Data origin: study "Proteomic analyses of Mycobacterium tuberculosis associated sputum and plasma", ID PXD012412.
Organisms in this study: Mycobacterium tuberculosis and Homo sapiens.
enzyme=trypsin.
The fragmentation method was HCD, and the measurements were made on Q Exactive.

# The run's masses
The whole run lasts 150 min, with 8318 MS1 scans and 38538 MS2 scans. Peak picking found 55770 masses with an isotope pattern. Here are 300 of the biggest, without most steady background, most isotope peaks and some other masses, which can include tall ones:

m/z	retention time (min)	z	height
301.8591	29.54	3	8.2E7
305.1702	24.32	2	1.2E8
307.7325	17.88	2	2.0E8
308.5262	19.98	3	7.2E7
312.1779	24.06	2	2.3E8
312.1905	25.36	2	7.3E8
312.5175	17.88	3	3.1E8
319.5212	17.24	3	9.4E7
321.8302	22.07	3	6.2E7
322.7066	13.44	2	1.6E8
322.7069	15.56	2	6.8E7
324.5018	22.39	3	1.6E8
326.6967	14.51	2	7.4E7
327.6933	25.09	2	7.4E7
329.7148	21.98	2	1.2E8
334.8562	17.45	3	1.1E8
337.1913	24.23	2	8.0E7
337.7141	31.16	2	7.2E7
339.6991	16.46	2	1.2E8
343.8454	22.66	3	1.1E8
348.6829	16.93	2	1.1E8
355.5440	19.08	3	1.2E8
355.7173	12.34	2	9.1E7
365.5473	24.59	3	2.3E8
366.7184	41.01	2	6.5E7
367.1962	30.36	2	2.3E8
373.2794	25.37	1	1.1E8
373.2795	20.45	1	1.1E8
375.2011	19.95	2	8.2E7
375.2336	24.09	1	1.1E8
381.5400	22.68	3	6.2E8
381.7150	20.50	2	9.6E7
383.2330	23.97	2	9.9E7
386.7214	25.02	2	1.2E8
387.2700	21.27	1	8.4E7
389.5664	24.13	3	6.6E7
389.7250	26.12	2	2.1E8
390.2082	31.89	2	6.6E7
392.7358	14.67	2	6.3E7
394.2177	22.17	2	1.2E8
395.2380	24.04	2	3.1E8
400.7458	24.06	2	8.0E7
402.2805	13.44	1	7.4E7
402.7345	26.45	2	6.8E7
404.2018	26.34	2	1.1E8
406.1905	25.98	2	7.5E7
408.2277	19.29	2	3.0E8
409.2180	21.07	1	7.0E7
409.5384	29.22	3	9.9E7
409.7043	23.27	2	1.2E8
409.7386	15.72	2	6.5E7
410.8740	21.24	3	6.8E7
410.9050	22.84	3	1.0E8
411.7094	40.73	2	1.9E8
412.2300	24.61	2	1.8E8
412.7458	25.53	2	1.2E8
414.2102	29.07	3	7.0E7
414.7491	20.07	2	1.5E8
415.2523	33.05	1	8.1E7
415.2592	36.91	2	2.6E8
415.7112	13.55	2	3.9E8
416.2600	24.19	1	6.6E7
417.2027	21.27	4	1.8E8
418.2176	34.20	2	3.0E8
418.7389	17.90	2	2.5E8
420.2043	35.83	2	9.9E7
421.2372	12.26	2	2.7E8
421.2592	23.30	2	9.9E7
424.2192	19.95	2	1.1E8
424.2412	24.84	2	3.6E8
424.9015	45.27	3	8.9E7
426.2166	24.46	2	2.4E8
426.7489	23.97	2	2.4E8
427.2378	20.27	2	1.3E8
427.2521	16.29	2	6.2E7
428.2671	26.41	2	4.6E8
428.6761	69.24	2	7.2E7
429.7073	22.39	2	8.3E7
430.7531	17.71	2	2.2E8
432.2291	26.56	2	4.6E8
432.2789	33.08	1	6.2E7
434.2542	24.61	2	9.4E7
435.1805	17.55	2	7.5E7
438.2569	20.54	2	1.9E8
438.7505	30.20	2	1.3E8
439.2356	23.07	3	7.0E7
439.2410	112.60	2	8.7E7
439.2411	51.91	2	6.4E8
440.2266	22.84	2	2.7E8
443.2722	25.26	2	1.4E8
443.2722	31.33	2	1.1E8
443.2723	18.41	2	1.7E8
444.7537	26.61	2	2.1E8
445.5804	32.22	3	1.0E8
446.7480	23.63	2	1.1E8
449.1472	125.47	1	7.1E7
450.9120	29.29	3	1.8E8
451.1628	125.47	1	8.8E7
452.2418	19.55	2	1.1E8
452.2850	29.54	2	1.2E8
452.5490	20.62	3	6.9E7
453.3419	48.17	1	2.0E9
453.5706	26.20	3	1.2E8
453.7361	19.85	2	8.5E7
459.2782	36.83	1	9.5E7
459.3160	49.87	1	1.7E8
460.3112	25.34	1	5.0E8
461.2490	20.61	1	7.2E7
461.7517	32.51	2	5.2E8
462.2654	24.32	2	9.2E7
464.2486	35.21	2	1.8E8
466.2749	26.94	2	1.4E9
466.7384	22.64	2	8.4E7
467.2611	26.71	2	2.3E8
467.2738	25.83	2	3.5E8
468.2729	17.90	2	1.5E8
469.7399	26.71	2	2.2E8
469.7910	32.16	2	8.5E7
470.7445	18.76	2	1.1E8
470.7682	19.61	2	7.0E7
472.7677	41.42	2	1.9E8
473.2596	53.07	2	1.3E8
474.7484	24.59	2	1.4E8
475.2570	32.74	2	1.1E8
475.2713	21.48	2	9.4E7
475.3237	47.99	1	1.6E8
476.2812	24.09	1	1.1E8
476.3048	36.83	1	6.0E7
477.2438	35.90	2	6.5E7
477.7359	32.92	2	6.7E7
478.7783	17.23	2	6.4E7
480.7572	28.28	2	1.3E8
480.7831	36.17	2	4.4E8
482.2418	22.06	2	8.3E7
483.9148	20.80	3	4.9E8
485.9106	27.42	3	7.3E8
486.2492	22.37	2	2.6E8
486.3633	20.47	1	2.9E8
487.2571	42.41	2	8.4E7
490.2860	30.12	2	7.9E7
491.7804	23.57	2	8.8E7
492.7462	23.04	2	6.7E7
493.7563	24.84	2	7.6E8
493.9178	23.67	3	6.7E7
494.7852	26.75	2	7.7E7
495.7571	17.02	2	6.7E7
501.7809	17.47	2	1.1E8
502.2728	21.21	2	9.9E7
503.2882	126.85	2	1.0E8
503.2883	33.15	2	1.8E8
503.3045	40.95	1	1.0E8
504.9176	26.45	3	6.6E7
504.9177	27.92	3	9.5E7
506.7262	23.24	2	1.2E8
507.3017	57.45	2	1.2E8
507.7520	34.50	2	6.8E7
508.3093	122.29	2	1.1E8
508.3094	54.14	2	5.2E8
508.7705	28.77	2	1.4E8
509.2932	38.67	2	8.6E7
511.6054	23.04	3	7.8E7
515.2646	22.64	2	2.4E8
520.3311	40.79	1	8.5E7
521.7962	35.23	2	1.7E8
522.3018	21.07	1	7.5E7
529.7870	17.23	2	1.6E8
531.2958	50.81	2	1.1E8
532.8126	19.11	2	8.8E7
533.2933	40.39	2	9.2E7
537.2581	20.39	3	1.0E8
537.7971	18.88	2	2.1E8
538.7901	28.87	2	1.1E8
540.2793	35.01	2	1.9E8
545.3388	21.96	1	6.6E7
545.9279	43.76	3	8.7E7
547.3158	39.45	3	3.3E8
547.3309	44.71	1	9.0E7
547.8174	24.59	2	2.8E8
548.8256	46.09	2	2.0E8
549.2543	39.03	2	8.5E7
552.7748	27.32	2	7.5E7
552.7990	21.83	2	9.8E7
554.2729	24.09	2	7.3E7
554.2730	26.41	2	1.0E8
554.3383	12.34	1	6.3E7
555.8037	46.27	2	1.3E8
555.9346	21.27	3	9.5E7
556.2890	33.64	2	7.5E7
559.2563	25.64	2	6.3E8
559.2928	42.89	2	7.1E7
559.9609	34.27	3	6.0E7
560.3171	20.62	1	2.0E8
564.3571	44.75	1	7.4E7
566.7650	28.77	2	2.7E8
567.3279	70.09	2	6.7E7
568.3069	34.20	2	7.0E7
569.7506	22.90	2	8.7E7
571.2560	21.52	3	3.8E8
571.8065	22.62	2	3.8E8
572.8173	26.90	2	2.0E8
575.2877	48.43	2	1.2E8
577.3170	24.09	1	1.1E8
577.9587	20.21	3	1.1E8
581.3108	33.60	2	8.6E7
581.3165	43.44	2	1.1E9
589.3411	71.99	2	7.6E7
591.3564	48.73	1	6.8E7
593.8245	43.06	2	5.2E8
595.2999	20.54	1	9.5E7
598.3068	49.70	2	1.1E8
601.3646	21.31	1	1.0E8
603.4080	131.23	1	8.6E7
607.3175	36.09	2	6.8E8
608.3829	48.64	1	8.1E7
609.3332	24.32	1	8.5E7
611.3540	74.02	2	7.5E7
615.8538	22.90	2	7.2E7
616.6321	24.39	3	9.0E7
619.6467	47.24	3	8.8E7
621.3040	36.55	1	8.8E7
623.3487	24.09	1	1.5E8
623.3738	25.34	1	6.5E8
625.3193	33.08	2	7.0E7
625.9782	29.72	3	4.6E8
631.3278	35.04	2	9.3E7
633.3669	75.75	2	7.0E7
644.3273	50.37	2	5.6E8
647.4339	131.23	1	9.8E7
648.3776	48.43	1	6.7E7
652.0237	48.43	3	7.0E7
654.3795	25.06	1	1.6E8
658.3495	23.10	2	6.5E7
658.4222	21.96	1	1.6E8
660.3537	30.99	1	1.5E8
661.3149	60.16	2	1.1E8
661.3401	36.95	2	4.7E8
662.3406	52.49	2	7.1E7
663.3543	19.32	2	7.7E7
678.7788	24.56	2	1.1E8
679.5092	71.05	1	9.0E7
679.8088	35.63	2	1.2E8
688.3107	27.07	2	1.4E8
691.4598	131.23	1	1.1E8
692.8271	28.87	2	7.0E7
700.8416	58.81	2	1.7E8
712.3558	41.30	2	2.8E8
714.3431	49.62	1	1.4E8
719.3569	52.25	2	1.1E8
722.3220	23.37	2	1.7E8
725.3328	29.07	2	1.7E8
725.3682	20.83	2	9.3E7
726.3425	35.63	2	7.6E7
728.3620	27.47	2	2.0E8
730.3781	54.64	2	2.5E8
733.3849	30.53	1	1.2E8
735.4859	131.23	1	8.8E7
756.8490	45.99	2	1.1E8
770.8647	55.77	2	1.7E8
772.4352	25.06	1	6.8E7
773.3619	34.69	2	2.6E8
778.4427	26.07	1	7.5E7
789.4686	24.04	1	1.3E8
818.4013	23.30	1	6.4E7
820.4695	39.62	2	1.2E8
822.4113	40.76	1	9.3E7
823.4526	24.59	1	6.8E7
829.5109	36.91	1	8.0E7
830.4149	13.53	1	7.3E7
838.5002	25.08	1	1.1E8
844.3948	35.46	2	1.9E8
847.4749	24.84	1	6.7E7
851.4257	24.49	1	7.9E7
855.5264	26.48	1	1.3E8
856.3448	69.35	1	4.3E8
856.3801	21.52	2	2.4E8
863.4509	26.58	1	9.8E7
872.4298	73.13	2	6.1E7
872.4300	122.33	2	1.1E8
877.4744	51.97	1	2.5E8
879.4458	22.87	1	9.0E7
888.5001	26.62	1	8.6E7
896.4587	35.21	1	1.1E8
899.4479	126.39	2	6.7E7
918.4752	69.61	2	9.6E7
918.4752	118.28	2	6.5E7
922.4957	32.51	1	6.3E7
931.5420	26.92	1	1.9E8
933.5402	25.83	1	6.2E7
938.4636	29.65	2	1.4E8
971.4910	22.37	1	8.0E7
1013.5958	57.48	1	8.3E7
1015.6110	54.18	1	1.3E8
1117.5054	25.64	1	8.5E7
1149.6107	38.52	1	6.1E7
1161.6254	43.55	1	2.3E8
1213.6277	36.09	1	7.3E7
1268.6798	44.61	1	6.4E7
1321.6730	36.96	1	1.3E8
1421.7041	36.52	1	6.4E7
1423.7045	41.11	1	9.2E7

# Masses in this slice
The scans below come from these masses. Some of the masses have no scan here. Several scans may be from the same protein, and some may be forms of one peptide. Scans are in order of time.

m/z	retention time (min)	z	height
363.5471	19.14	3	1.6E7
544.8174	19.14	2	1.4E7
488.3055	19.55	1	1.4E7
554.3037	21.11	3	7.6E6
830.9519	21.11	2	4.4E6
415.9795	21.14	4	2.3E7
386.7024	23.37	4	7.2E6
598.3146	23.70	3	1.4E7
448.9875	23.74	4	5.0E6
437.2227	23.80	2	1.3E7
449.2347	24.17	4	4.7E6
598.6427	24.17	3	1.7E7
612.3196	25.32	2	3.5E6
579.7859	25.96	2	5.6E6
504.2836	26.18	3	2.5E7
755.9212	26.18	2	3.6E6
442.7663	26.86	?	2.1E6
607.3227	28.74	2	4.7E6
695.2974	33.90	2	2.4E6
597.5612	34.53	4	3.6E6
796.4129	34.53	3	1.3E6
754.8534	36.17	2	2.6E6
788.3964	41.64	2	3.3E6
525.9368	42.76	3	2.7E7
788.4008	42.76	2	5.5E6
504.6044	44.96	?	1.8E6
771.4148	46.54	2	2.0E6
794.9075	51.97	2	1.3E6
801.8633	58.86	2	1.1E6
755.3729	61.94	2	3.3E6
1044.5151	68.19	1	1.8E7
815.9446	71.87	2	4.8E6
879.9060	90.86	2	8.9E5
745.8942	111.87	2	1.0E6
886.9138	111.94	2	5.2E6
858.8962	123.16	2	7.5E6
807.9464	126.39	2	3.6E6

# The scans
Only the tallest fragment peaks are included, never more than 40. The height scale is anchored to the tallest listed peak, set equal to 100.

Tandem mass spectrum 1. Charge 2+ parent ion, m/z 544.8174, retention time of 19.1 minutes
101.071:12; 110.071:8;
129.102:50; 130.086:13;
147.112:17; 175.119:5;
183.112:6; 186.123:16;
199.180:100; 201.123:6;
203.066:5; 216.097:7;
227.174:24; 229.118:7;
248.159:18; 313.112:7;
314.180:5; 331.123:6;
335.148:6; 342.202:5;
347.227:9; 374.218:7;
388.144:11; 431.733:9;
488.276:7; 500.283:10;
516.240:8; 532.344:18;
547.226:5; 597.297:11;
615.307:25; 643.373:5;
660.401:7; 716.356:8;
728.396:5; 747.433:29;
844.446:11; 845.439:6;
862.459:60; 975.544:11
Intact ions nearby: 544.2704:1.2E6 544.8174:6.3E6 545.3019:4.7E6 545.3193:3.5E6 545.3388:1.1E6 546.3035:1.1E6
Peak annotations:
101.071 Imm-Q
129.102 y1-18
130.086 y1-17
147.112 y1
183.112 int VT-18
186.123 int GK
199.180 a2
201.123 int VT
203.066 int DS
216.097 int SQ
227.174 b2
229.118 int LD
248.159 y2
313.112 int DSQ-18
314.180 int QGK
331.123 int DSQ
342.202 b3
347.227 y3
374.218 y7^2+
388.144 int DSQG
431.733 y8^2+
488.276 y9^2+
532.344 y5
643.373 y6-17
660.401 y6
747.433 y7
844.446 y8-18
845.439 y8-17
862.459 y8
975.544 y9
Top hit: LLDSQGKVTK
Confidence: 0.99
Competing matches: -
Protein: BPI fold-containing family B member 1 (BPIFB1, Q8TDL5)

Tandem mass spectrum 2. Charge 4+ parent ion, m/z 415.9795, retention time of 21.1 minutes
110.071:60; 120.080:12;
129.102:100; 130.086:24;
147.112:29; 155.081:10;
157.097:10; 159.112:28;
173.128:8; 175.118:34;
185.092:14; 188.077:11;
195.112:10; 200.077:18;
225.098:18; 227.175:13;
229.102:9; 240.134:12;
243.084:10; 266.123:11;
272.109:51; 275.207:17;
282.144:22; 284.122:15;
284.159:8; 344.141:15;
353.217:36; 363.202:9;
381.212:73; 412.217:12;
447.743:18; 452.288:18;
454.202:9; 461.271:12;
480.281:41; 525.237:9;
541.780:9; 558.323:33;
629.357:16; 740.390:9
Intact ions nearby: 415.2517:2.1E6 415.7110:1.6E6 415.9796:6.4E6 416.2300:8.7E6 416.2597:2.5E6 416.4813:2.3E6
Peak annotations:
110.071 Imm-H
129.102 y1-18
130.086 y1-17
147.112 y1
155.081 int PG
157.097 int PS-28
185.092 int PS
195.112 b2
225.098 int SH
266.123 int HQ
275.207 y2
282.144 b3
284.122 int PGE
284.159 int PSV
353.217 a4
363.202 b4-18
381.212 b4
412.217 int PGEK
447.743 y8^2+
452.288 a5
454.202 int TSHQ
461.271 y4
480.281 b5
541.780 y10^2+
558.323 y5
629.357 y6
740.390 y7-17
Top hit: PPSVVVTSHQAPGEKK
Confidence: 0.99
Competing matches: -
Protein: Zinc-alpha-2-glycoprotein (AZGP1, P25311)

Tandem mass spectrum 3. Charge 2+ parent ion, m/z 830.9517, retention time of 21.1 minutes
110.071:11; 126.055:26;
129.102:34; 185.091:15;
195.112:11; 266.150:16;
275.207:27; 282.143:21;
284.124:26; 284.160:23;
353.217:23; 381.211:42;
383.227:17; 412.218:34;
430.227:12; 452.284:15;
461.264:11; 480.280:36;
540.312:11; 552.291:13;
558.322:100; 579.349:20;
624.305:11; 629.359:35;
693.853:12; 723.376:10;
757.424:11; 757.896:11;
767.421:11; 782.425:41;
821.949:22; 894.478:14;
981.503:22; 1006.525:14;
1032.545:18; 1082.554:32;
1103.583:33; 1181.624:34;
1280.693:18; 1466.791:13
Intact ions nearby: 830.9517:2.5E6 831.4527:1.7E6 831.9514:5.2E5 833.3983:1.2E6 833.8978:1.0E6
Same neutral mass as scan 2, in a different charge state and at about the same time. The peaks in common include that scan's b2, b3, b4, b5, y2, y5 and y6.
Peak annotations:
110.071 Imm-H
129.102 y1-18
185.091 int PS
195.112 b2
266.150 int PSV-18
275.207 y2
282.143 b3
284.124 int PGE
284.160 int PSV
353.217 a4
381.211 b4
383.227 int PSVV
412.218 int PGEK
452.284 a5
480.280 b5
540.312 y5-18
552.291 b11^2+
558.322 y5
579.349 b6
629.359 y6
693.853 b14^2+
757.424 y7
757.896 b15^2+
767.421 b8
782.425 y15^2+
821.949 prec-18^2+
894.478 y8
981.503 y9
1032.545 b10
1082.554 y10
1103.583 b11
1181.624 y11
1280.693 y12
1466.791 y14
Top hit: PPSVVVTSHQAPGEKK
Confidence: 0.99
Competing matches: -
Protein: Zinc-alpha-2-glycoprotein (AZGP1, P25311)

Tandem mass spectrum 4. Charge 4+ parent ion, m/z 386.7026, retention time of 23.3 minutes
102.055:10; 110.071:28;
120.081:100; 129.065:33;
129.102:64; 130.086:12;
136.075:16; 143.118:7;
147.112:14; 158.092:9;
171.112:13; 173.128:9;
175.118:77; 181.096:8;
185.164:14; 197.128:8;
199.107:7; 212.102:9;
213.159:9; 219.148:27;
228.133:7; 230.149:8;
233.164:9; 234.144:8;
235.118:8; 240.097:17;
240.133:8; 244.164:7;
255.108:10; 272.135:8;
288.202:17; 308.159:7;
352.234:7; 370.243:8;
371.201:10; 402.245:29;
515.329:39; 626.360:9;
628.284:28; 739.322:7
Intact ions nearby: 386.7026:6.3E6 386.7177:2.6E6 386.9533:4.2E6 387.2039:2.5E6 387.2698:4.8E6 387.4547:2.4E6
Peak annotations:
102.055 Imm-E
110.071 Imm-H
120.081 Imm-F
129.102 y1-18
130.086 y1-17
147.112 y1
233.164 a2
234.144 y2
371.201 y3
628.284 y5
739.322 y6-18
Top hit: IFVPTTKEPC[+57.0215]HSK
Confidence: 0.85
Competing matches: something unlisted (0.15)
Protein: Small proline-rich protein 3 (SPRR3, Q9UBC9)

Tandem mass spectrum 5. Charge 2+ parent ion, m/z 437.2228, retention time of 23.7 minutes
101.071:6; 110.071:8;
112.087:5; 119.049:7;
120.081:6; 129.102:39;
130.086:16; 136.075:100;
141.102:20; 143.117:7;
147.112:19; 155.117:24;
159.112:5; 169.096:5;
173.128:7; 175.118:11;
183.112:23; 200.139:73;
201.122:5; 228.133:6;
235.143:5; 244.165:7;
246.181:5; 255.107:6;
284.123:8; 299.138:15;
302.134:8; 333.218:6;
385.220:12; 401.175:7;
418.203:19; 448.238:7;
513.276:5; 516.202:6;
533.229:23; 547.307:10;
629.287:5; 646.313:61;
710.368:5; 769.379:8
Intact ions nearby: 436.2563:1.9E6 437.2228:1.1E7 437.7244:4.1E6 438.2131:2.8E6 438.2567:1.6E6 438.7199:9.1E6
Peak annotations:
129.102 y1-18
130.086 y1-17
136.075 Imm-Y
147.112 y1
246.181 y2
284.123 int VDS-18
299.138 a2
302.134 int VDS
333.218 y3
448.238 y4
547.307 y5
710.368 y6
Top hit: YYVDSVK
Confidence: 0.80
Competing matches: something unlisted (0.20)
Protein: Immunoglobulin heavy variable 3-7 (IGHV3-7, P01780), if the peptide is right

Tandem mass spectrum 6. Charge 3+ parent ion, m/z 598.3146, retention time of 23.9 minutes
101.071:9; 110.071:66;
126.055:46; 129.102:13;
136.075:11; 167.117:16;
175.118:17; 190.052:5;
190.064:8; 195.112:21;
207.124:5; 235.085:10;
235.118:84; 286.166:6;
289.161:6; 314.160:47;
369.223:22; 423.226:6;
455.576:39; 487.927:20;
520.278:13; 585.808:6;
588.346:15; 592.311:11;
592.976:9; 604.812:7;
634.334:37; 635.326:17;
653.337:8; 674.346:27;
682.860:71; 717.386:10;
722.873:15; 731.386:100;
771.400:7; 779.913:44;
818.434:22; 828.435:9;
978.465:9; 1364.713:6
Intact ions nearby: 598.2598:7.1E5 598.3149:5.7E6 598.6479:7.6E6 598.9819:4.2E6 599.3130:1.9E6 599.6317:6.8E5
Peak annotations:
101.071 Imm-Q
110.071 Imm-H
167.117 int PP-28
175.118 y1
195.112 int PP
207.124 a2
235.118 b2
314.160 b3-18
369.223 y3
487.927 y12^3+
520.278 y13^3+
585.808 y9^2+
592.311 prec-18^3+
634.334 y10^2+
674.346 y11-17^2+
682.860 y11^2+
722.873 y12-17^2+
731.386 y12^2+
771.400 y13-17^2+
779.913 y13^2+
828.435 y14^2+
1364.713 y11
Top hit: HPPPPPFQNQQRPPR
Confidence: 0.99
Competing matches: -
Protein: Proline-rich protein 4 (PRR4, Q16378)

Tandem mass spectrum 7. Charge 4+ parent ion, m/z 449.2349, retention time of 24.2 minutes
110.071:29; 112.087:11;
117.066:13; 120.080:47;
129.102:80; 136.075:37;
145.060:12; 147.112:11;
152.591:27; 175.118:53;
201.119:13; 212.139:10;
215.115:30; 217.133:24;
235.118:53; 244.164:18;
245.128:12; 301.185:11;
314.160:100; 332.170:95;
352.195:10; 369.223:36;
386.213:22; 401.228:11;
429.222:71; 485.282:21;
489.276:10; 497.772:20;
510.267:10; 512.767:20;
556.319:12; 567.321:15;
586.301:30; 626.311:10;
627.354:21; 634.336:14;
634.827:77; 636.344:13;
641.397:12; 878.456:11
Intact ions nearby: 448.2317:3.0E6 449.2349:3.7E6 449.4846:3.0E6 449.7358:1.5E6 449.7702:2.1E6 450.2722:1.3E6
Relative to scan 6, the neutral mass is about 0.99 Da heavier. The peaks in common include that scan's b2, y1 and y3. Shifted by that mass, divided by the ion's charge: that scan's y9^2+ to 586.301, y10^2+ to 634.827.
Peak annotations:
110.071 Imm-H
112.087 Imm-R-17
120.080 Imm-F
175.118 y1
215.115 b4^2+
217.133 int PF-28
235.118 b2
245.128 int PF
314.160 b3-18
332.170 b3
352.195 y3-17
369.223 y3
401.228 a4
429.222 b4
512.767 y8^2+
586.301 y9^2+
626.311 y10-17^2+
634.827 y10^2+
878.456 y7-17
Top hit: HPPPPPFQ[+0.9840]NQQRPPR
Confidence: 0.65
Competing matches: HPPPPPFQN[+0.9840]QQRPPR (0.20); HPPPPPFQNQ[+0.9840]QRPPR (0.10)
Protein: Proline-rich protein 4 (PRR4, Q16378)

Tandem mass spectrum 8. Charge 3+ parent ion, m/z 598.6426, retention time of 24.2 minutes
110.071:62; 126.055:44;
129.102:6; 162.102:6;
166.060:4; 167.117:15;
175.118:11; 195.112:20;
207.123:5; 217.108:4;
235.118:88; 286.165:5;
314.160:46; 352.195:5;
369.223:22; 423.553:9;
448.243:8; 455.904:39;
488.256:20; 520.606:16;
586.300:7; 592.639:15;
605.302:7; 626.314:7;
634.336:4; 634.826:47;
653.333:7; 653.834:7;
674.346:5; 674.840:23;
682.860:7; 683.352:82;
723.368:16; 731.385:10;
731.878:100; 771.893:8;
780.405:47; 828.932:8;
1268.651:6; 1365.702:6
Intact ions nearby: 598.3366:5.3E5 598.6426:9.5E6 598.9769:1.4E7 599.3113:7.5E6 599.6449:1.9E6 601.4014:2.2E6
Relative to scan 6, this peptide measures about 0.98 Da heavier. Recurring here: that scan's b2, y1 and y3. Shifted by that mass, divided by the ion's charge: scan 6's y9^2+ to 586.300, y10^2+ to 634.826, y11 to 1365.702, y11^2+ to 683.352, y12^2+ to 731.878.
Peak annotations:
110.071 Imm-H
167.117 int PP-28
175.118 y1
195.112 int PP
207.123 a2
217.108 b2-18
235.118 b2
314.160 b3-18
352.195 y3-17
369.223 y3
448.243 y7^2+
488.256 y12^3+
520.606 y13^3+
586.300 y9^2+
592.639 prec-18^3+
626.314 y10-17^2+
634.826 y10^2+
674.840 y11-17^2+
683.352 y11^2+
723.368 y12-17^2+
731.878 y12^2+
771.893 y13-17^2+
780.405 y13^2+
828.932 y14^2+
1268.651 y10
1365.702 y11
Top hit: HPPPPPFQ[+0.9840]NQQRPPR
Confidence: 0.60
Competing matches: HPPPPPFQN[+0.9840]QQRPPR (0.15); HPPPPPFQNQ[+0.9840]QRPPR (0.10); HPPPPPFQNQQ[+0.9840]RPPR (0.10)
Protein: Proline-rich protein 4 (PRR4, Q16378)

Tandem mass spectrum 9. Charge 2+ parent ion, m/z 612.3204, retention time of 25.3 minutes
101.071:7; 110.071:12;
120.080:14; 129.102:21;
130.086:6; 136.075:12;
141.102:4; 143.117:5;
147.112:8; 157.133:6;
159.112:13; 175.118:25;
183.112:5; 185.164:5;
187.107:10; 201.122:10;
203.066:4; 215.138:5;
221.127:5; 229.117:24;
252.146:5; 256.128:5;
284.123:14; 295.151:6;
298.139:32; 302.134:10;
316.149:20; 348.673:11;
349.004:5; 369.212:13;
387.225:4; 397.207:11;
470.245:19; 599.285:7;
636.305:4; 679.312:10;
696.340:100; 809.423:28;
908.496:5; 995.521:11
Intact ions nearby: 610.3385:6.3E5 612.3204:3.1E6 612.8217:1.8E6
Peak annotations:
110.071 Imm-H
159.112 int SV-28
175.118 y1
187.107 int SV
201.122 a2
203.066 int DS
229.117 b2
284.123 int DSV-18
295.151 y2-17
298.139 b3-18
302.134 int DSV
316.149 b3
348.673 y6^2+
397.207 b4-18
470.245 y4
599.285 y5
679.312 y6-17
696.340 y6
809.423 y7
908.496 y8
995.521 y9
Top hit: LDSVLPESAHR
Confidence: 0.99
Competing matches: -
Protein: BPI fold-containing family B member 1 (BPIFB1, Q8TDL5)

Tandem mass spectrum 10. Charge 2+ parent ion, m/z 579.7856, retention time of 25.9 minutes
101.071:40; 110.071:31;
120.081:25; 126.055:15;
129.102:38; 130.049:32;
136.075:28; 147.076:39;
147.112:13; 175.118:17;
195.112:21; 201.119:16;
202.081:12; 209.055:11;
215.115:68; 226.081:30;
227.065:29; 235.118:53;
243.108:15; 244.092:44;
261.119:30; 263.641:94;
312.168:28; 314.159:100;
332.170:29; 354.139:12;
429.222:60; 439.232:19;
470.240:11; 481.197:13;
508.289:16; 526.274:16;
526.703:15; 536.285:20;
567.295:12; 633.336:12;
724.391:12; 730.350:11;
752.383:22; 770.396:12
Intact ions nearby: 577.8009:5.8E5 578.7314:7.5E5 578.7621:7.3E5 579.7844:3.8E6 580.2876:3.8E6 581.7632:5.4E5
Peak annotations:
101.071 Imm-Q
110.071 Imm-H
120.081 Imm-F
130.049 y1-17
147.076 y1
195.112 int PP
235.118 b2
243.108 y2-18
244.092 y2-17
261.119 y2
263.641 b5^2+
312.168 b6^2+
314.159 b3-18
332.170 b3
429.222 b4
439.232 int PPPF
470.240 int PPFQ
526.274 b5
536.285 int PPPPF
567.295 int PPPFQ
633.336 int PPPPPF
730.350 y6
752.383 b7-18
770.396 b7
Top hit: HPPPPPFQNQ
Confidence: 0.99
Competing matches: -
Protein: Proline-rich protein 4 (PRR4, Q16378)

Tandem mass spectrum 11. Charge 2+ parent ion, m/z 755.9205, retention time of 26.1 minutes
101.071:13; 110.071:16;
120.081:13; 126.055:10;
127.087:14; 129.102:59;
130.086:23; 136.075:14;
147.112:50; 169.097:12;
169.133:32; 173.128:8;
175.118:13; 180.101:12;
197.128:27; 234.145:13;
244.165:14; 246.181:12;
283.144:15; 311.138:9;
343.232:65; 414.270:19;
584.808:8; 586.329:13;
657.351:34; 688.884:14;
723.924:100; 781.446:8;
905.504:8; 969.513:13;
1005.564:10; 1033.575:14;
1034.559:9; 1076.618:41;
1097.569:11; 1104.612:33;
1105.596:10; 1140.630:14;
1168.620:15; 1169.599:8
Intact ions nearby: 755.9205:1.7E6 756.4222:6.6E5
Peak annotations:
101.071 Imm-Q
129.102 y1-18
130.086 y1-17
147.112 y1
197.128 b2-64
246.181 y2
343.232 y3
414.270 y4
584.808 b11^2+
723.924 prec-64^2+
781.446 y8
969.513 b9
1033.575 b10-64
1097.569 b10
1104.612 b11-64
1168.620 b11
Top hit: LM[+15.9949]ALREPAAQAPVK
Confidence: 0.90
Competing matches: -
Protein: Immunoglobulin delta heavy chain (P0DOX3) (or a close relative)

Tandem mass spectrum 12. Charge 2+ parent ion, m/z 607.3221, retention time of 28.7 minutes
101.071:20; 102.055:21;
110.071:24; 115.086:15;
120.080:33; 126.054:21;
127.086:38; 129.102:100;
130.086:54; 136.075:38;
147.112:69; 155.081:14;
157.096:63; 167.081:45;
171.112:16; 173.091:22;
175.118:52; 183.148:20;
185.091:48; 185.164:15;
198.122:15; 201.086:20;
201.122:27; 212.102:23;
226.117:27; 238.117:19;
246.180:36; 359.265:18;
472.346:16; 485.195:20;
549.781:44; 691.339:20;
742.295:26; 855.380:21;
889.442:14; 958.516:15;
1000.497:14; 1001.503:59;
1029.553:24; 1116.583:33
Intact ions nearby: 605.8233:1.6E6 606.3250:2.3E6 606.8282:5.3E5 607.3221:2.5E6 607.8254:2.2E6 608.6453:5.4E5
Peak annotations:
101.071 Imm-Q
102.055 Imm-E
129.102 y1-18
130.086 y1-17
147.112 y1
157.096 a2
167.081 b2-18
185.091 b2
238.117 b3-18
246.180 y2
359.265 y3
472.346 y4
485.195 b5
742.295 b7
855.380 b8
958.516 y8
1029.553 y9
1116.583 y10
Top hit: PSANDQELLVK
Confidence: 0.99
Competing matches: -
Protein: BPI fold-containing family B member 1 (BPIFB1, Q8TDL5)

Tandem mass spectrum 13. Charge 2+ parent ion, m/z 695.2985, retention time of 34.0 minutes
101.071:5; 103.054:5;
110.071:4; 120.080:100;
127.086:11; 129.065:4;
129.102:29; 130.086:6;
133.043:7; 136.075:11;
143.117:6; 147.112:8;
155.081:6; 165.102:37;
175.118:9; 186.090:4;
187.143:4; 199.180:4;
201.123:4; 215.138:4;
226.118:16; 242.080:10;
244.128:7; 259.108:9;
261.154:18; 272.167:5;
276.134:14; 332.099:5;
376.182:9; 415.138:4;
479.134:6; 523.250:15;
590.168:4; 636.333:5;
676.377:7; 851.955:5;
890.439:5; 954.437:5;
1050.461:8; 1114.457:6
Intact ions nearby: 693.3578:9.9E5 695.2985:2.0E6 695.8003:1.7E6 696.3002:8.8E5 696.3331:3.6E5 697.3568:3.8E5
Peak annotations:
101.071 Imm-Q
120.080 Imm-F
129.102 y1-18
130.086 y1-17
133.043 Imm-C(cam)
147.112 y1
244.128 y2-17
259.108 b2-17
261.154 y2
276.134 b2
332.099 int C[+57.0215]GN
376.182 y3
479.134 int C[+57.0215]GNM[+15.9949]
523.250 y4
636.333 y5
890.439 y8-64
954.437 y8
1050.461 y9-64
1114.457 y9
Top hit: FQC[+57.0215]GNM[+15.9949]IFDNK
Confidence: 0.99
Competing matches: -
Protein: Receptor-type tyrosine-protein phosphatase C (PTPRC, P08575)

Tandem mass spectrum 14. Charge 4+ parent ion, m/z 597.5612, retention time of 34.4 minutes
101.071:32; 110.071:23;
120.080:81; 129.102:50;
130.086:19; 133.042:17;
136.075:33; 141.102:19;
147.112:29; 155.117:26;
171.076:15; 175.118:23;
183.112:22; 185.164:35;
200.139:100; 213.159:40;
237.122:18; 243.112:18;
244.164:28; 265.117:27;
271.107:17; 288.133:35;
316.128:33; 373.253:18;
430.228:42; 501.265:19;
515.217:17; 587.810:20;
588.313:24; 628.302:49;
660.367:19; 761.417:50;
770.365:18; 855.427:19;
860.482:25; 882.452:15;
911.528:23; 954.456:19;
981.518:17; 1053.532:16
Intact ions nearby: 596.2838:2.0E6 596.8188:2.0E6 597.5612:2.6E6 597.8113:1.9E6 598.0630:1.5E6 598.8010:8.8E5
Peak annotations:
101.071 Imm-Q
110.071 Imm-H
129.102 y1-18
130.086 y1-17
147.112 y1
200.139 a2
430.228 y4
501.265 y5
515.217 int DRQD
855.427 b7
954.456 y9
1053.532 y10
Top hit: NILDRQDPPSVVVTSHQAPGEK
Confidence: 0.90
Competing matches: -
Protein: Zinc-alpha-2-glycoprotein (AZGP1, P25311)

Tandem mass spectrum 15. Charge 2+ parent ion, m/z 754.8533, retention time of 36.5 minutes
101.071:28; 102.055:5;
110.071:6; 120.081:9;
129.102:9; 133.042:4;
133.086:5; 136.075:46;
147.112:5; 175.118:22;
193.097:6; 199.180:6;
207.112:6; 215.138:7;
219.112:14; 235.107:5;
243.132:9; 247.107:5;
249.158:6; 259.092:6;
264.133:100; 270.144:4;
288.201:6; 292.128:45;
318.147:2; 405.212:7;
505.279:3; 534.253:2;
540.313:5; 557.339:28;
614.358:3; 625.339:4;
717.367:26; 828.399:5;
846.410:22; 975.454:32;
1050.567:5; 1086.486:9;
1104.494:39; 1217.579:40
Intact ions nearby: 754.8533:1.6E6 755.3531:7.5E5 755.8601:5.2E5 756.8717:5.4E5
Peak annotations:
101.071 a1
102.055 Imm-E
133.042 Imm-C(cam)
136.075 Imm-Y
175.118 y1
215.138 int TL
243.132 int LE
259.092 int EE
264.133 a2
270.144 int PAT
288.201 y2
292.128 b2
405.212 b3
534.253 b4
540.313 y5-17
557.339 y5
717.367 y6
828.399 y7-18
846.410 y7
975.454 y8
1086.486 y9-18
1104.494 y9
1217.579 y10
Top hit: [+57.0215]-AYLEEEC[+57.0215]PATLR
Confidence: 0.65
Competing matches: something unlisted (0.35)
Protein: Zinc-alpha-2-glycoprotein (AZGP1, P25311), if the peptide is right

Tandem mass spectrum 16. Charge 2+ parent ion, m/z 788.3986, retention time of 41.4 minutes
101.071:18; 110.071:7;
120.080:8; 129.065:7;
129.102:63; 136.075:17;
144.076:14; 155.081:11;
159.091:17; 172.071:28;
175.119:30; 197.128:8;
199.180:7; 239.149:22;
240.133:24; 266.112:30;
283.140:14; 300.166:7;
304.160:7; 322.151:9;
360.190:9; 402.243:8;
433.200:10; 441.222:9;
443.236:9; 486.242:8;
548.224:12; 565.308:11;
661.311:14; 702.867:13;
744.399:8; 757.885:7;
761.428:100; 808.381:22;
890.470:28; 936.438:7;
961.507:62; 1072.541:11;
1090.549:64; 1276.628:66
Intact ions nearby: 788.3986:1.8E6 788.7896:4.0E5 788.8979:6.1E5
Peak annotations:
101.071 Imm-Q
136.075 Imm-Y
144.076 a1
159.091 Imm-W
172.071 b1
175.119 y1
197.128 int PV
283.140 b2-17
300.166 b2
360.190 int PVY
402.243 y3
486.242 b3
565.308 y4
702.867 y11^2+
744.399 y6-17
761.428 y6
890.470 y7
961.507 y8
1072.541 y9-18
1090.549 y9
1276.628 y10
Top hit: [+43.0058]-QKWEAEPVYVQR
Confidence: 0.90
Competing matches: -
Protein: Zinc-alpha-2-glycoprotein (AZGP1, P25311)

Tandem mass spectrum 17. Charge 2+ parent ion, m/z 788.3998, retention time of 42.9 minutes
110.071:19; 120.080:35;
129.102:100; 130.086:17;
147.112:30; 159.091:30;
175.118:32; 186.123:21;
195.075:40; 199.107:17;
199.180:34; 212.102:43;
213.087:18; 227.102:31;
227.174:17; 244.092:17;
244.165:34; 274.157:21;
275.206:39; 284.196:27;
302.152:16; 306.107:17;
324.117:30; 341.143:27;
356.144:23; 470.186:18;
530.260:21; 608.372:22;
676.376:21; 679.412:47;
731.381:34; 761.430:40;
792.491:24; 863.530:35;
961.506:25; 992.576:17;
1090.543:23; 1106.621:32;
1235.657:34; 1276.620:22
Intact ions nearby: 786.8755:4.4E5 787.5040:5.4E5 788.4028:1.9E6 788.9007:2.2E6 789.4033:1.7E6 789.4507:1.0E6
Peak annotations:
120.080 Imm-F
129.102 y1-18
130.086 y1-17
147.112 y1
195.075 b2-17
199.107 int PE-28
212.102 b2
227.102 int PE
244.092 int EN
275.206 y2
324.117 b3-17
341.143 b3
356.144 int PEE
470.186 b4
608.372 y5
679.412 y6
731.381 y13^2+
792.491 y7
863.530 y8
992.576 y9
1106.621 y10
1235.657 y11
Top hit: NPEENEAIASFVKK
Confidence: 0.99
Competing matches: -
Protein: Pulmonary surfactant-associated protein A1 (SFTPA1, Q8IWL2) (or a close relative)

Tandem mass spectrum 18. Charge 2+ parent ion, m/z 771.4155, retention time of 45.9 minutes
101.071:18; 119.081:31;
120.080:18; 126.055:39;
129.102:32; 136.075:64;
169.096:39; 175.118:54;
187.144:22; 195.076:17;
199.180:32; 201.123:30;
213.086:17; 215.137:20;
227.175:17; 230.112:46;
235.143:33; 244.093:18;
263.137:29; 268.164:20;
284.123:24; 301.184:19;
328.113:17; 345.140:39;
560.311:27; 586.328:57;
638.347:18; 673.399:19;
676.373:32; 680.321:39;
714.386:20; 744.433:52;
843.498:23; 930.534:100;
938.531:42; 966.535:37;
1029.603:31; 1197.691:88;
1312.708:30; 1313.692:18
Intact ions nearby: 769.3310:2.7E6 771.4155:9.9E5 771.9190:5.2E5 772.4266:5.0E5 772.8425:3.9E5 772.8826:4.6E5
Peak annotations:
101.071 Imm-Q
169.096 int PA
175.118 y1
201.123 int TV
213.086 b2-17
230.112 b2
244.093 int QD
268.164 int PAV
284.123 int DPA
328.113 b3-17
345.140 b3
560.311 y5
673.399 y6
744.433 y7
843.498 y8
930.534 y9
1029.603 y10
1197.691 y12
1312.708 y13
Top hit: TQDPAVSVALGQTVR
Confidence: 0.99
Competing matches: -
Protein: Immunoglobulin lambda variable 3-19 (IGLV3-19, P01714)

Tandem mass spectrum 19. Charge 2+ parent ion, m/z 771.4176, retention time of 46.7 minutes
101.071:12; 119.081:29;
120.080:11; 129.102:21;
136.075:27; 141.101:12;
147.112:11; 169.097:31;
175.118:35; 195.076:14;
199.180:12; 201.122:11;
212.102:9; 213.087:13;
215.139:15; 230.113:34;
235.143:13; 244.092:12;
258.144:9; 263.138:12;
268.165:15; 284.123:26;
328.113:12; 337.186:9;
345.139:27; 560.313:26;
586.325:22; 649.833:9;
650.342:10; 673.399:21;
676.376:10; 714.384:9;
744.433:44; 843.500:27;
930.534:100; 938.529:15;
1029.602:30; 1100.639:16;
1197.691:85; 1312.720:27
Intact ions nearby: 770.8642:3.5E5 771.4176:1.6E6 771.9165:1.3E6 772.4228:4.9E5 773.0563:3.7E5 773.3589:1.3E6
The same precursor as scan 18. Shared peaks include scan 18's y5, y6, y7, y8, y9, y10, y12 and y13.
Peak annotations:
101.071 Imm-Q
141.101 int PA-28
169.097 int PA
175.118 y1
201.122 int TV
212.102 b2-18
213.087 b2-17
230.113 b2
244.092 int QD
258.144 int AVS
268.165 int PAV
284.123 int DPA
328.113 b3-17
345.139 b3
560.313 y5
673.399 y6
744.433 y7
843.500 y8
930.534 y9
1029.602 y10
1100.639 y11
1197.691 y12
1312.720 y13
Top hit: TQDPAVSVALGQTVR
Confidence: 0.99
Competing matches: -
Protein: Immunoglobulin lambda variable 3-19 (IGLV3-19, P01714)

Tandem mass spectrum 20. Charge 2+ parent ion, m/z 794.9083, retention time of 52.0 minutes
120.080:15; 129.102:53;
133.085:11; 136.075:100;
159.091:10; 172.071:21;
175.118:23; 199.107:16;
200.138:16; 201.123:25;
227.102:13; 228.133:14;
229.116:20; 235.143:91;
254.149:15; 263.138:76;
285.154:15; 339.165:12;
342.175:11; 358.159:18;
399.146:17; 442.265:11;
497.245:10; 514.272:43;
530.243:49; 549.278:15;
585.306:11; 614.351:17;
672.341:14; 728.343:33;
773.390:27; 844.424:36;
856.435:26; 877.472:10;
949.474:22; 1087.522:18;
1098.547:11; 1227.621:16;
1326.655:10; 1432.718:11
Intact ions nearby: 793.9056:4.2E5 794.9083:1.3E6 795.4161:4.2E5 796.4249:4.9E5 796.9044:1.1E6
Peak annotations:
136.075 Imm-Y
199.107 int PT
227.102 int PE
229.116 y2-18
235.143 a2
263.138 b2
358.159 int VEE
399.146 int PEGD
530.243 y5
728.343 y7
856.435 y8
1098.547 y10
1227.621 y11
1326.655 y12
Top hit: VYVEELKPTPEGDL
Confidence: 0.85
Competing matches: something unlisted (0.15)
Protein: Beta-lactoglobulin (LGB, P02754, Bos taurus), a common contaminant

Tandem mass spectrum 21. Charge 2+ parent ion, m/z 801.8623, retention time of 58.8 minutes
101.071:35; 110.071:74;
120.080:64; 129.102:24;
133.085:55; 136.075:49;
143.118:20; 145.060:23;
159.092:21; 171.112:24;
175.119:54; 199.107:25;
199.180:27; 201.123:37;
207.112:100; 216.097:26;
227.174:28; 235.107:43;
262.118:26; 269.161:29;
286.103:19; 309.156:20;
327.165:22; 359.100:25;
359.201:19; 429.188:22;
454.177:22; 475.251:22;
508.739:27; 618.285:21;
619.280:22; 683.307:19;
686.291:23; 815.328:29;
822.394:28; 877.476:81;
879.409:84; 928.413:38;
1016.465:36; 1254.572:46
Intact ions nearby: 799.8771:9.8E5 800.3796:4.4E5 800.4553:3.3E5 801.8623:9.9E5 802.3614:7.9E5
Peak annotations:
101.071 Imm-Q
110.071 Imm-H
120.080 Imm-F
207.112 a2
235.107 b2
269.161 y2
309.156 int PTQ-18
327.165 int PTQ
429.188 y3
619.280 y10-17^2+
686.291 y5
815.328 y6
928.413 y7
1254.572 y10
Top hit: SFNPTQLEEQC[+57.0215]HI
Confidence: 0.99
Competing matches: -
Protein: Beta-lactoglobulin (LGB, P02754, Bos taurus), a common contaminant

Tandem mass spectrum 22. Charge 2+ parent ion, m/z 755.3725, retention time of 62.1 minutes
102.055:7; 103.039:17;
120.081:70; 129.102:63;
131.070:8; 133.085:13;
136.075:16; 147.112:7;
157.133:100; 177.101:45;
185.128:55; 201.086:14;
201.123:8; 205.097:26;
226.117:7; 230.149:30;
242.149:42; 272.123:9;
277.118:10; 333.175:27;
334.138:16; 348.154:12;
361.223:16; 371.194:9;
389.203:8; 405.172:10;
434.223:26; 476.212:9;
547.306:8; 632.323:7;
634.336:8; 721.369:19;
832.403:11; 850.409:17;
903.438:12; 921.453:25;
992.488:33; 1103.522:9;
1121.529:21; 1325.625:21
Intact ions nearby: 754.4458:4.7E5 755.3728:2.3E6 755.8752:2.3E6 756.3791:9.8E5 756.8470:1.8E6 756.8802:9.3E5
Peak annotations:
102.055 Imm-E
120.081 Imm-F
157.133 a2
177.101 int GF-28
185.128 b2
201.086 int EA
201.123 int SL
205.097 int GF
230.149 int TK
242.149 b3
272.123 int EAA
277.118 int FE
333.175 y3
334.138 int GFE
348.154 int FEA
389.203 int SSLT
405.172 int GFEA
434.223 y4
547.306 y5
634.336 y6
721.369 y7
832.403 y8-18
850.409 y8
903.438 y9-18
921.453 y9
992.488 y10
1103.522 y11-18
1121.529 y11
1325.625 y13
Top hit: ALGFEAAESSLTKDA
Confidence: 0.99
Competing matches: -
Protein: BPI fold-containing family B member 1 (BPIFB1, Q8TDL5)

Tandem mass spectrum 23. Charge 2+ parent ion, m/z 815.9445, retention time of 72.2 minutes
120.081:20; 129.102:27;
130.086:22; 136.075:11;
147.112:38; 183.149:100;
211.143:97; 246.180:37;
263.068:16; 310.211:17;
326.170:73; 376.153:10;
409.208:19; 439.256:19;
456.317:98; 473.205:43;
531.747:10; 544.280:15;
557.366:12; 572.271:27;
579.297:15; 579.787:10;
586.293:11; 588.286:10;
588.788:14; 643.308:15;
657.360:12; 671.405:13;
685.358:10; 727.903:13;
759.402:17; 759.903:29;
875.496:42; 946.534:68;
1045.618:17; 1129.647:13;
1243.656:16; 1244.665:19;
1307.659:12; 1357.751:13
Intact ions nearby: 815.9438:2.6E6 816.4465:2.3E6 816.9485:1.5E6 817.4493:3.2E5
Peak annotations:
120.081 Imm-F
129.102 y1-18
130.086 y1-17
147.112 y1
183.149 a2
211.143 b2
246.180 y2
263.068 int DM[+15.9949]
310.211 int PLV
326.170 int PLD
376.153 int LDM[+15.9949]
439.256 b4
456.317 y4
473.205 int PLDM[+15.9949]
557.366 y5
572.271 int PLDM[+15.9949]V
586.293 b5
643.308 int PLDM[+15.9949]VA
657.360 a6
671.405 y6
685.358 b6
759.402 y14^2+
759.903 y14^2+ isotope
875.496 y8
946.534 y9
1307.659 y12
Top hit: IPLDM[+15.9949]VAGFNTPLVK
Confidence: 0.99
Competing matches: -
Protein: BPI fold-containing family B member 1 (BPIFB1, Q8TDL5)

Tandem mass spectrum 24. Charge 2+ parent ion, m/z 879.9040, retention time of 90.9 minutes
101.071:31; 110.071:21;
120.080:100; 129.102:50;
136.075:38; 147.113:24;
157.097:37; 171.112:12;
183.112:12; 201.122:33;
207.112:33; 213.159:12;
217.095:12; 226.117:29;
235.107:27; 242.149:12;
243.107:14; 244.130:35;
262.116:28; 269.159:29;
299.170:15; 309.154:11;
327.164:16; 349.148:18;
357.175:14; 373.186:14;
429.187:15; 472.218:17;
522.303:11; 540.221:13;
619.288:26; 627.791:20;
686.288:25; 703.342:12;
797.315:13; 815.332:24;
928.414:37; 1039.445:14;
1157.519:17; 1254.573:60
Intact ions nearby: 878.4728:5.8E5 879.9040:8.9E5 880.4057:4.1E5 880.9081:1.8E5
Compared with scan 21, the neutral mass is about 156.08 Da heavier. Recurring here: that scan's y2, y3, y5, y6, y7 and y10.
Peak annotations:
101.071 Imm-Q
110.071 Imm-H
120.080 Imm-F
129.102 a1
157.097 b1
207.112 int SF-28
217.095 int SF-18
226.117 b2-18
235.107 int SF
242.149 int QL
244.130 b2
262.116 int FN
269.159 y2
309.154 int PTQ-18
327.164 int PTQ
349.148 int SFN
373.186 b3-18
429.187 y3
540.221 y4-17
627.791 y10^2+
686.288 y5
703.342 b6
797.315 y6-18
815.332 y6
928.414 y7
1039.445 y8-17
1157.519 y9
1254.573 y10
Top hit: [+43.0058]-LSFNPTQLEEQC[+57.0215]HI
Confidence: 0.85
Competing matches: something unlisted (0.15)
Protein: Beta-lactoglobulin (LGB, P02754, Bos taurus), a common contaminant

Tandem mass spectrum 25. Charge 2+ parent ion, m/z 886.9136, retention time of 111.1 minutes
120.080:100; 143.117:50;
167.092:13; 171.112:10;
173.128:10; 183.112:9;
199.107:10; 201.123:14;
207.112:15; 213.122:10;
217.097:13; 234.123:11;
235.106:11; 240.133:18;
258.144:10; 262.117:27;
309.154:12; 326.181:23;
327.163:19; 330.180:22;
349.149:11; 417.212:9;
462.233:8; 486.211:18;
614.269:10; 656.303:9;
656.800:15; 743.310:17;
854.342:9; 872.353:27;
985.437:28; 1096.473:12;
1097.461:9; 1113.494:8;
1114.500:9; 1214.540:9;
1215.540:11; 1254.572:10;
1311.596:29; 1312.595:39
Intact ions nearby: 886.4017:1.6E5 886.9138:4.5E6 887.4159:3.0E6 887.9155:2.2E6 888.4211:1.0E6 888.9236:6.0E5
Peak annotations:
120.080 Imm-F
171.112 int PT-28
173.128 a2
183.112 b2-18
199.107 int PT
201.123 b2
207.112 int SF-28
217.097 int SF-18
234.123 int FN-28
235.106 int SF
262.117 int FN
309.154 int PTQ-18
326.181 y2
327.163 int PTQ
330.180 b3-18
349.149 int SFN
462.233 b4
486.211 y3
614.269 y4
656.303 y10^2+
743.310 y5
854.342 y6-18
872.353 y6
985.437 y7
1096.473 y8-17
1113.494 y8
1114.500 y8 isotope
1214.540 y9
1215.540 y9 isotope
1311.596 y10
1312.595 y10 isotope
Top hit: LSFNPTQLEEQC[+57.0215]H[+57.0215]I
Confidence: 0.75
Competing matches: something unlisted (0.25)
Protein: Beta-lactoglobulin (LGB, P02754, Bos taurus), a common contaminant, if the peptide is right

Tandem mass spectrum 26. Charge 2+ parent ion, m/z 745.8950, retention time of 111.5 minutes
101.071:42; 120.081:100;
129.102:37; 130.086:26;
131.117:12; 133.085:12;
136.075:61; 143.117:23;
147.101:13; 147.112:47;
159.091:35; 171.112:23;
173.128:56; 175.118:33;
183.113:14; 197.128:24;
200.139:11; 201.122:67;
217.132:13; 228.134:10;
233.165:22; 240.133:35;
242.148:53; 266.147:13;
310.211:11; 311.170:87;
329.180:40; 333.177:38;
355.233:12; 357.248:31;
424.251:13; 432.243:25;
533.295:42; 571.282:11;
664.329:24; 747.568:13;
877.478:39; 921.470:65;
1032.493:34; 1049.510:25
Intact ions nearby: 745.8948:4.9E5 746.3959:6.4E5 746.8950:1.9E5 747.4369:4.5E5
Peak annotations:
101.071 a2
129.102 y1-18
130.086 y1-17
147.112 y1
173.128 int LS-28
183.113 int LS-18
201.122 int LS
242.148 b3
311.170 b4-18
329.180 b4
333.177 y3
424.251 b5-18
432.243 y4
533.295 y5
664.329 y6
921.470 y9
1032.493 y10-17
Top hit: GALSLQGSIMTVGEK
Confidence: 0.99
Competing matches: -
Protein: Pulmonary surfactant-associated protein A1 (SFTPA1, Q8IWL2) (or a close relative)

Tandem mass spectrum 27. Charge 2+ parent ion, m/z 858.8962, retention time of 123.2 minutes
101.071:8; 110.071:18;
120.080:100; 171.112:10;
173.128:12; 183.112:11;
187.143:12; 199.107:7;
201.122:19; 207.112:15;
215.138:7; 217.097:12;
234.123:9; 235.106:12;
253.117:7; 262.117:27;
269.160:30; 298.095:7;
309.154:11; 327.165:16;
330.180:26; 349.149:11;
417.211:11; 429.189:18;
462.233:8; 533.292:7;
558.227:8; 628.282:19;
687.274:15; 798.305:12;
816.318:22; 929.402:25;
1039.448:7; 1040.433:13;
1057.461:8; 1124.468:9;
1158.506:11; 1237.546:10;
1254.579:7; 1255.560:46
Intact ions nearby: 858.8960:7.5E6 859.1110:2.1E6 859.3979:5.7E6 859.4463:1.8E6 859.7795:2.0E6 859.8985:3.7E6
Relative to scan 21, the neutral mass is about 114.07 Da heavier. Recurring here: scan 21's y2 and y3. Shifted by that mass: that scan's y6 to 929.402 (y7 here).
Peak annotations:
101.071 Imm-Q
110.071 Imm-H
120.080 Imm-F
171.112 int PT-28
173.128 a2
183.112 b2-18
199.107 int PT
201.122 b2
207.112 int SF-28
217.097 int SF-18
234.123 int FN-28
235.106 int SF
262.117 int FN
269.160 y2
298.095 int C[+57.0215]H
309.154 int PTQ-18
327.165 int PTQ
330.180 b3-18
349.149 int SFN
429.189 y3
462.233 b4
558.227 y4
628.282 y10^2+
687.274 y5
798.305 y6-18
816.318 y6
929.402 y7
1039.448 y8-18
1040.433 y8-17
1057.461 y8
1158.506 y9
1237.546 y10-18
1255.560 y10
Top hit: LSFNPTQLEEQ[+0.9840]C[+57.0215]HI
Confidence: 0.99
Competing matches: -
Protein: Beta-lactoglobulin (LGB, P02754, Bos taurus), a common contaminant

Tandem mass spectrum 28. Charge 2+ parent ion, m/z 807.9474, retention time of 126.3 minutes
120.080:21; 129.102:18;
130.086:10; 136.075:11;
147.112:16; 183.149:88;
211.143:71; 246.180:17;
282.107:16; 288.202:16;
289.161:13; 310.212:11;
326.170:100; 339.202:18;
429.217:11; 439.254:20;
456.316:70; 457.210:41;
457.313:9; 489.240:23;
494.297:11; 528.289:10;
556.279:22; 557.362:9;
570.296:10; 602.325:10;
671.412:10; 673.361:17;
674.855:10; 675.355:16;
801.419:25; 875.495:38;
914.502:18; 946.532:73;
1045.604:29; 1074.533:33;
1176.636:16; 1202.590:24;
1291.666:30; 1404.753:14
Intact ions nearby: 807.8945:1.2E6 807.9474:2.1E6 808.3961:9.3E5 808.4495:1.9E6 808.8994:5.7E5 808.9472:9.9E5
Against scan 23, the neutral mass is about 15.99 Da lighter. Shared peaks include that scan's b4, y1, y2, y4, y5, y6, y8 and y9. Shifted by that mass: scan 23's b5 to 570.296, y12 to 1291.666.
Peak annotations:
120.080 Imm-F
129.102 y1-18
130.086 y1-17
147.112 y1
183.149 a2
211.143 b2
246.180 y2
310.212 int PLV
326.170 int PLD
439.254 b4
456.316 y4
457.210 int PLDM
556.279 int PLDMV
557.362 y5
570.296 b5
671.412 y6
875.495 y8
946.532 y9
1045.604 y10
1176.636 y11
1291.666 y12
1404.753 y13
Top hit: IPLDMVAGFNTPLVK
Confidence: 0.99
Competing matches: -
Protein: BPI fold-containing family B member 1 (BPIFB1, Q8TDL5)
Probable second peptide in the scan: DSPIQC[+57.0215]IQAIAENR, charge 2, m/z 807.89; its peaks: y2 289.161, y4 489.240, y5 602.325, y6 673.361, y7 801.419, y8 914.502, y9 1074.533, y10 1202.590

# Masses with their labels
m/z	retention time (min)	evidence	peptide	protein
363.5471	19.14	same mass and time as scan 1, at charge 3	LLDSQGKVTK	BPIFB1
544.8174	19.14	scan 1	LLDSQGKVTK	BPIFB1
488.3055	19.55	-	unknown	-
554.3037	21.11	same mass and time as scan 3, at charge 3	PPSVVVTSHQAPGEKK	AZGP1
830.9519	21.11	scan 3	PPSVVVTSHQAPGEKK	AZGP1
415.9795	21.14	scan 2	PPSVVVTSHQAPGEKK	AZGP1
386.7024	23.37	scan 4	IFVPTTKEPC[+57.0215]HSK	SPRR3
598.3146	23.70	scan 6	HPPPPPFQNQQRPPR	PRR4
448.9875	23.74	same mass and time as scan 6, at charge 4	HPPPPPFQNQQRPPR	PRR4
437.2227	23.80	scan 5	YYVDSVK (uncertain)	IGHV3-7, if the peptide is right
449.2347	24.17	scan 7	HPPPPPFQ[+0.9840]NQQRPPR (site uncertain)	PRR4
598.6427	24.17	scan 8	HPPPPPFQ[+0.9840]NQQRPPR (site uncertain)	PRR4
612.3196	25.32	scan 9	LDSVLPESAHR	BPIFB1
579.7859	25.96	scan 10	HPPPPPFQNQ	PRR4
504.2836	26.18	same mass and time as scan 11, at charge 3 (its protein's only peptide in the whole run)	LM[+15.9949]ALREPAAQAPVK	Immunoglobulin delta heavy chain (P0DOX3) (or a close relative) (rests on one peptide)
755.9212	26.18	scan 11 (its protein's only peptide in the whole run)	LM[+15.9949]ALREPAAQAPVK	Immunoglobulin delta heavy chain (P0DOX3) (or a close relative) (rests on one peptide)
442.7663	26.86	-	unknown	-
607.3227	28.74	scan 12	PSANDQELLVK	BPIFB1
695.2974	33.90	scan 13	FQC[+57.0215]GNM[+15.9949]IFDNK	PTPRC
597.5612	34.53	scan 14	NILDRQDPPSVVVTSHQAPGEK	AZGP1
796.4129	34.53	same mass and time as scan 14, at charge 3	NILDRQDPPSVVVTSHQAPGEK	AZGP1
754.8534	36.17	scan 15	[+57.0215]-AYLEEEC[+57.0215]PATLR (uncertain)	AZGP1, if the peptide is right
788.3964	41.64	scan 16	[+43.0058]-QKWEAEPVYVQR	AZGP1
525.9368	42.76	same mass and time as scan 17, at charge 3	NPEENEAIASFVKK	SFTPA1 (or a close relative)
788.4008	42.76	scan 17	NPEENEAIASFVKK	SFTPA1 (or a close relative)
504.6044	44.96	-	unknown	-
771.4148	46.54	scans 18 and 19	TQDPAVSVALGQTVR	IGLV3-19
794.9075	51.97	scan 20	VYVEELKPTPEGDL	LGB of Bos taurus, a contaminant
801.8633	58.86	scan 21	SFNPTQLEEQC[+57.0215]HI	LGB of Bos taurus, a contaminant
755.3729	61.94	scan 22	ALGFEAAESSLTKDA	BPIFB1
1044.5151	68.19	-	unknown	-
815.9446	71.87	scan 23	IPLDM[+15.9949]VAGFNTPLVK	BPIFB1
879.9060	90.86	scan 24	[+43.0058]-LSFNPTQLEEQC[+57.0215]HI	LGB of Bos taurus, a contaminant
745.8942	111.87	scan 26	GALSLQGSIMTVGEK	SFTPA1 (or a close relative)
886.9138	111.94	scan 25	LSFNPTQLEEQC[+57.0215]H[+57.0215]I (uncertain)	LGB of Bos taurus, a contaminant, if the peptide is right
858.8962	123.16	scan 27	LSFNPTQLEEQ[+0.9840]C[+57.0215]HI	LGB of Bos taurus, a contaminant
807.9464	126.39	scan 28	IPLDMVAGFNTPLVK	BPIFB1

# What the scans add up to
- Scans 1, 9, 12, 22, 23 and 28: 5 peptides of BPI fold-containing family B member 1 (BPIFB1, Q8TDL5). These scans cover residues 101-126, 252-261, 306-316 and 453-467 of its 484 residues.
- Scans 2, 3, 14 and 16: 3 peptides of Zinc-alpha-2-glycoprotein (AZGP1, P25311). These scans cover residues 166-177 and 199-221 of its 298 residues. Scan 15 may belong here too.
- Scans 6, 7, 8 and 10: 2 peptides of Proline-rich protein 4 (PRR4, Q16378). These scans cover residues 82-96 of its 134 residues.
- Scans 17 and 26: 2 peptides of Pulmonary surfactant-associated protein A1 (SFTPA1, Q8IWL2). These scans cover residues 123-137 and 167-180 of its 248 residues. Each could also come from a close relative.
- Scans 20, 21, 24 and 27: 3 peptides of Beta-lactoglobulin (LGB, P02754, Bos taurus), a common contaminant. These scans cover residues 57-70 and 165-178 of its 178 residues. Scan 25 may belong here too.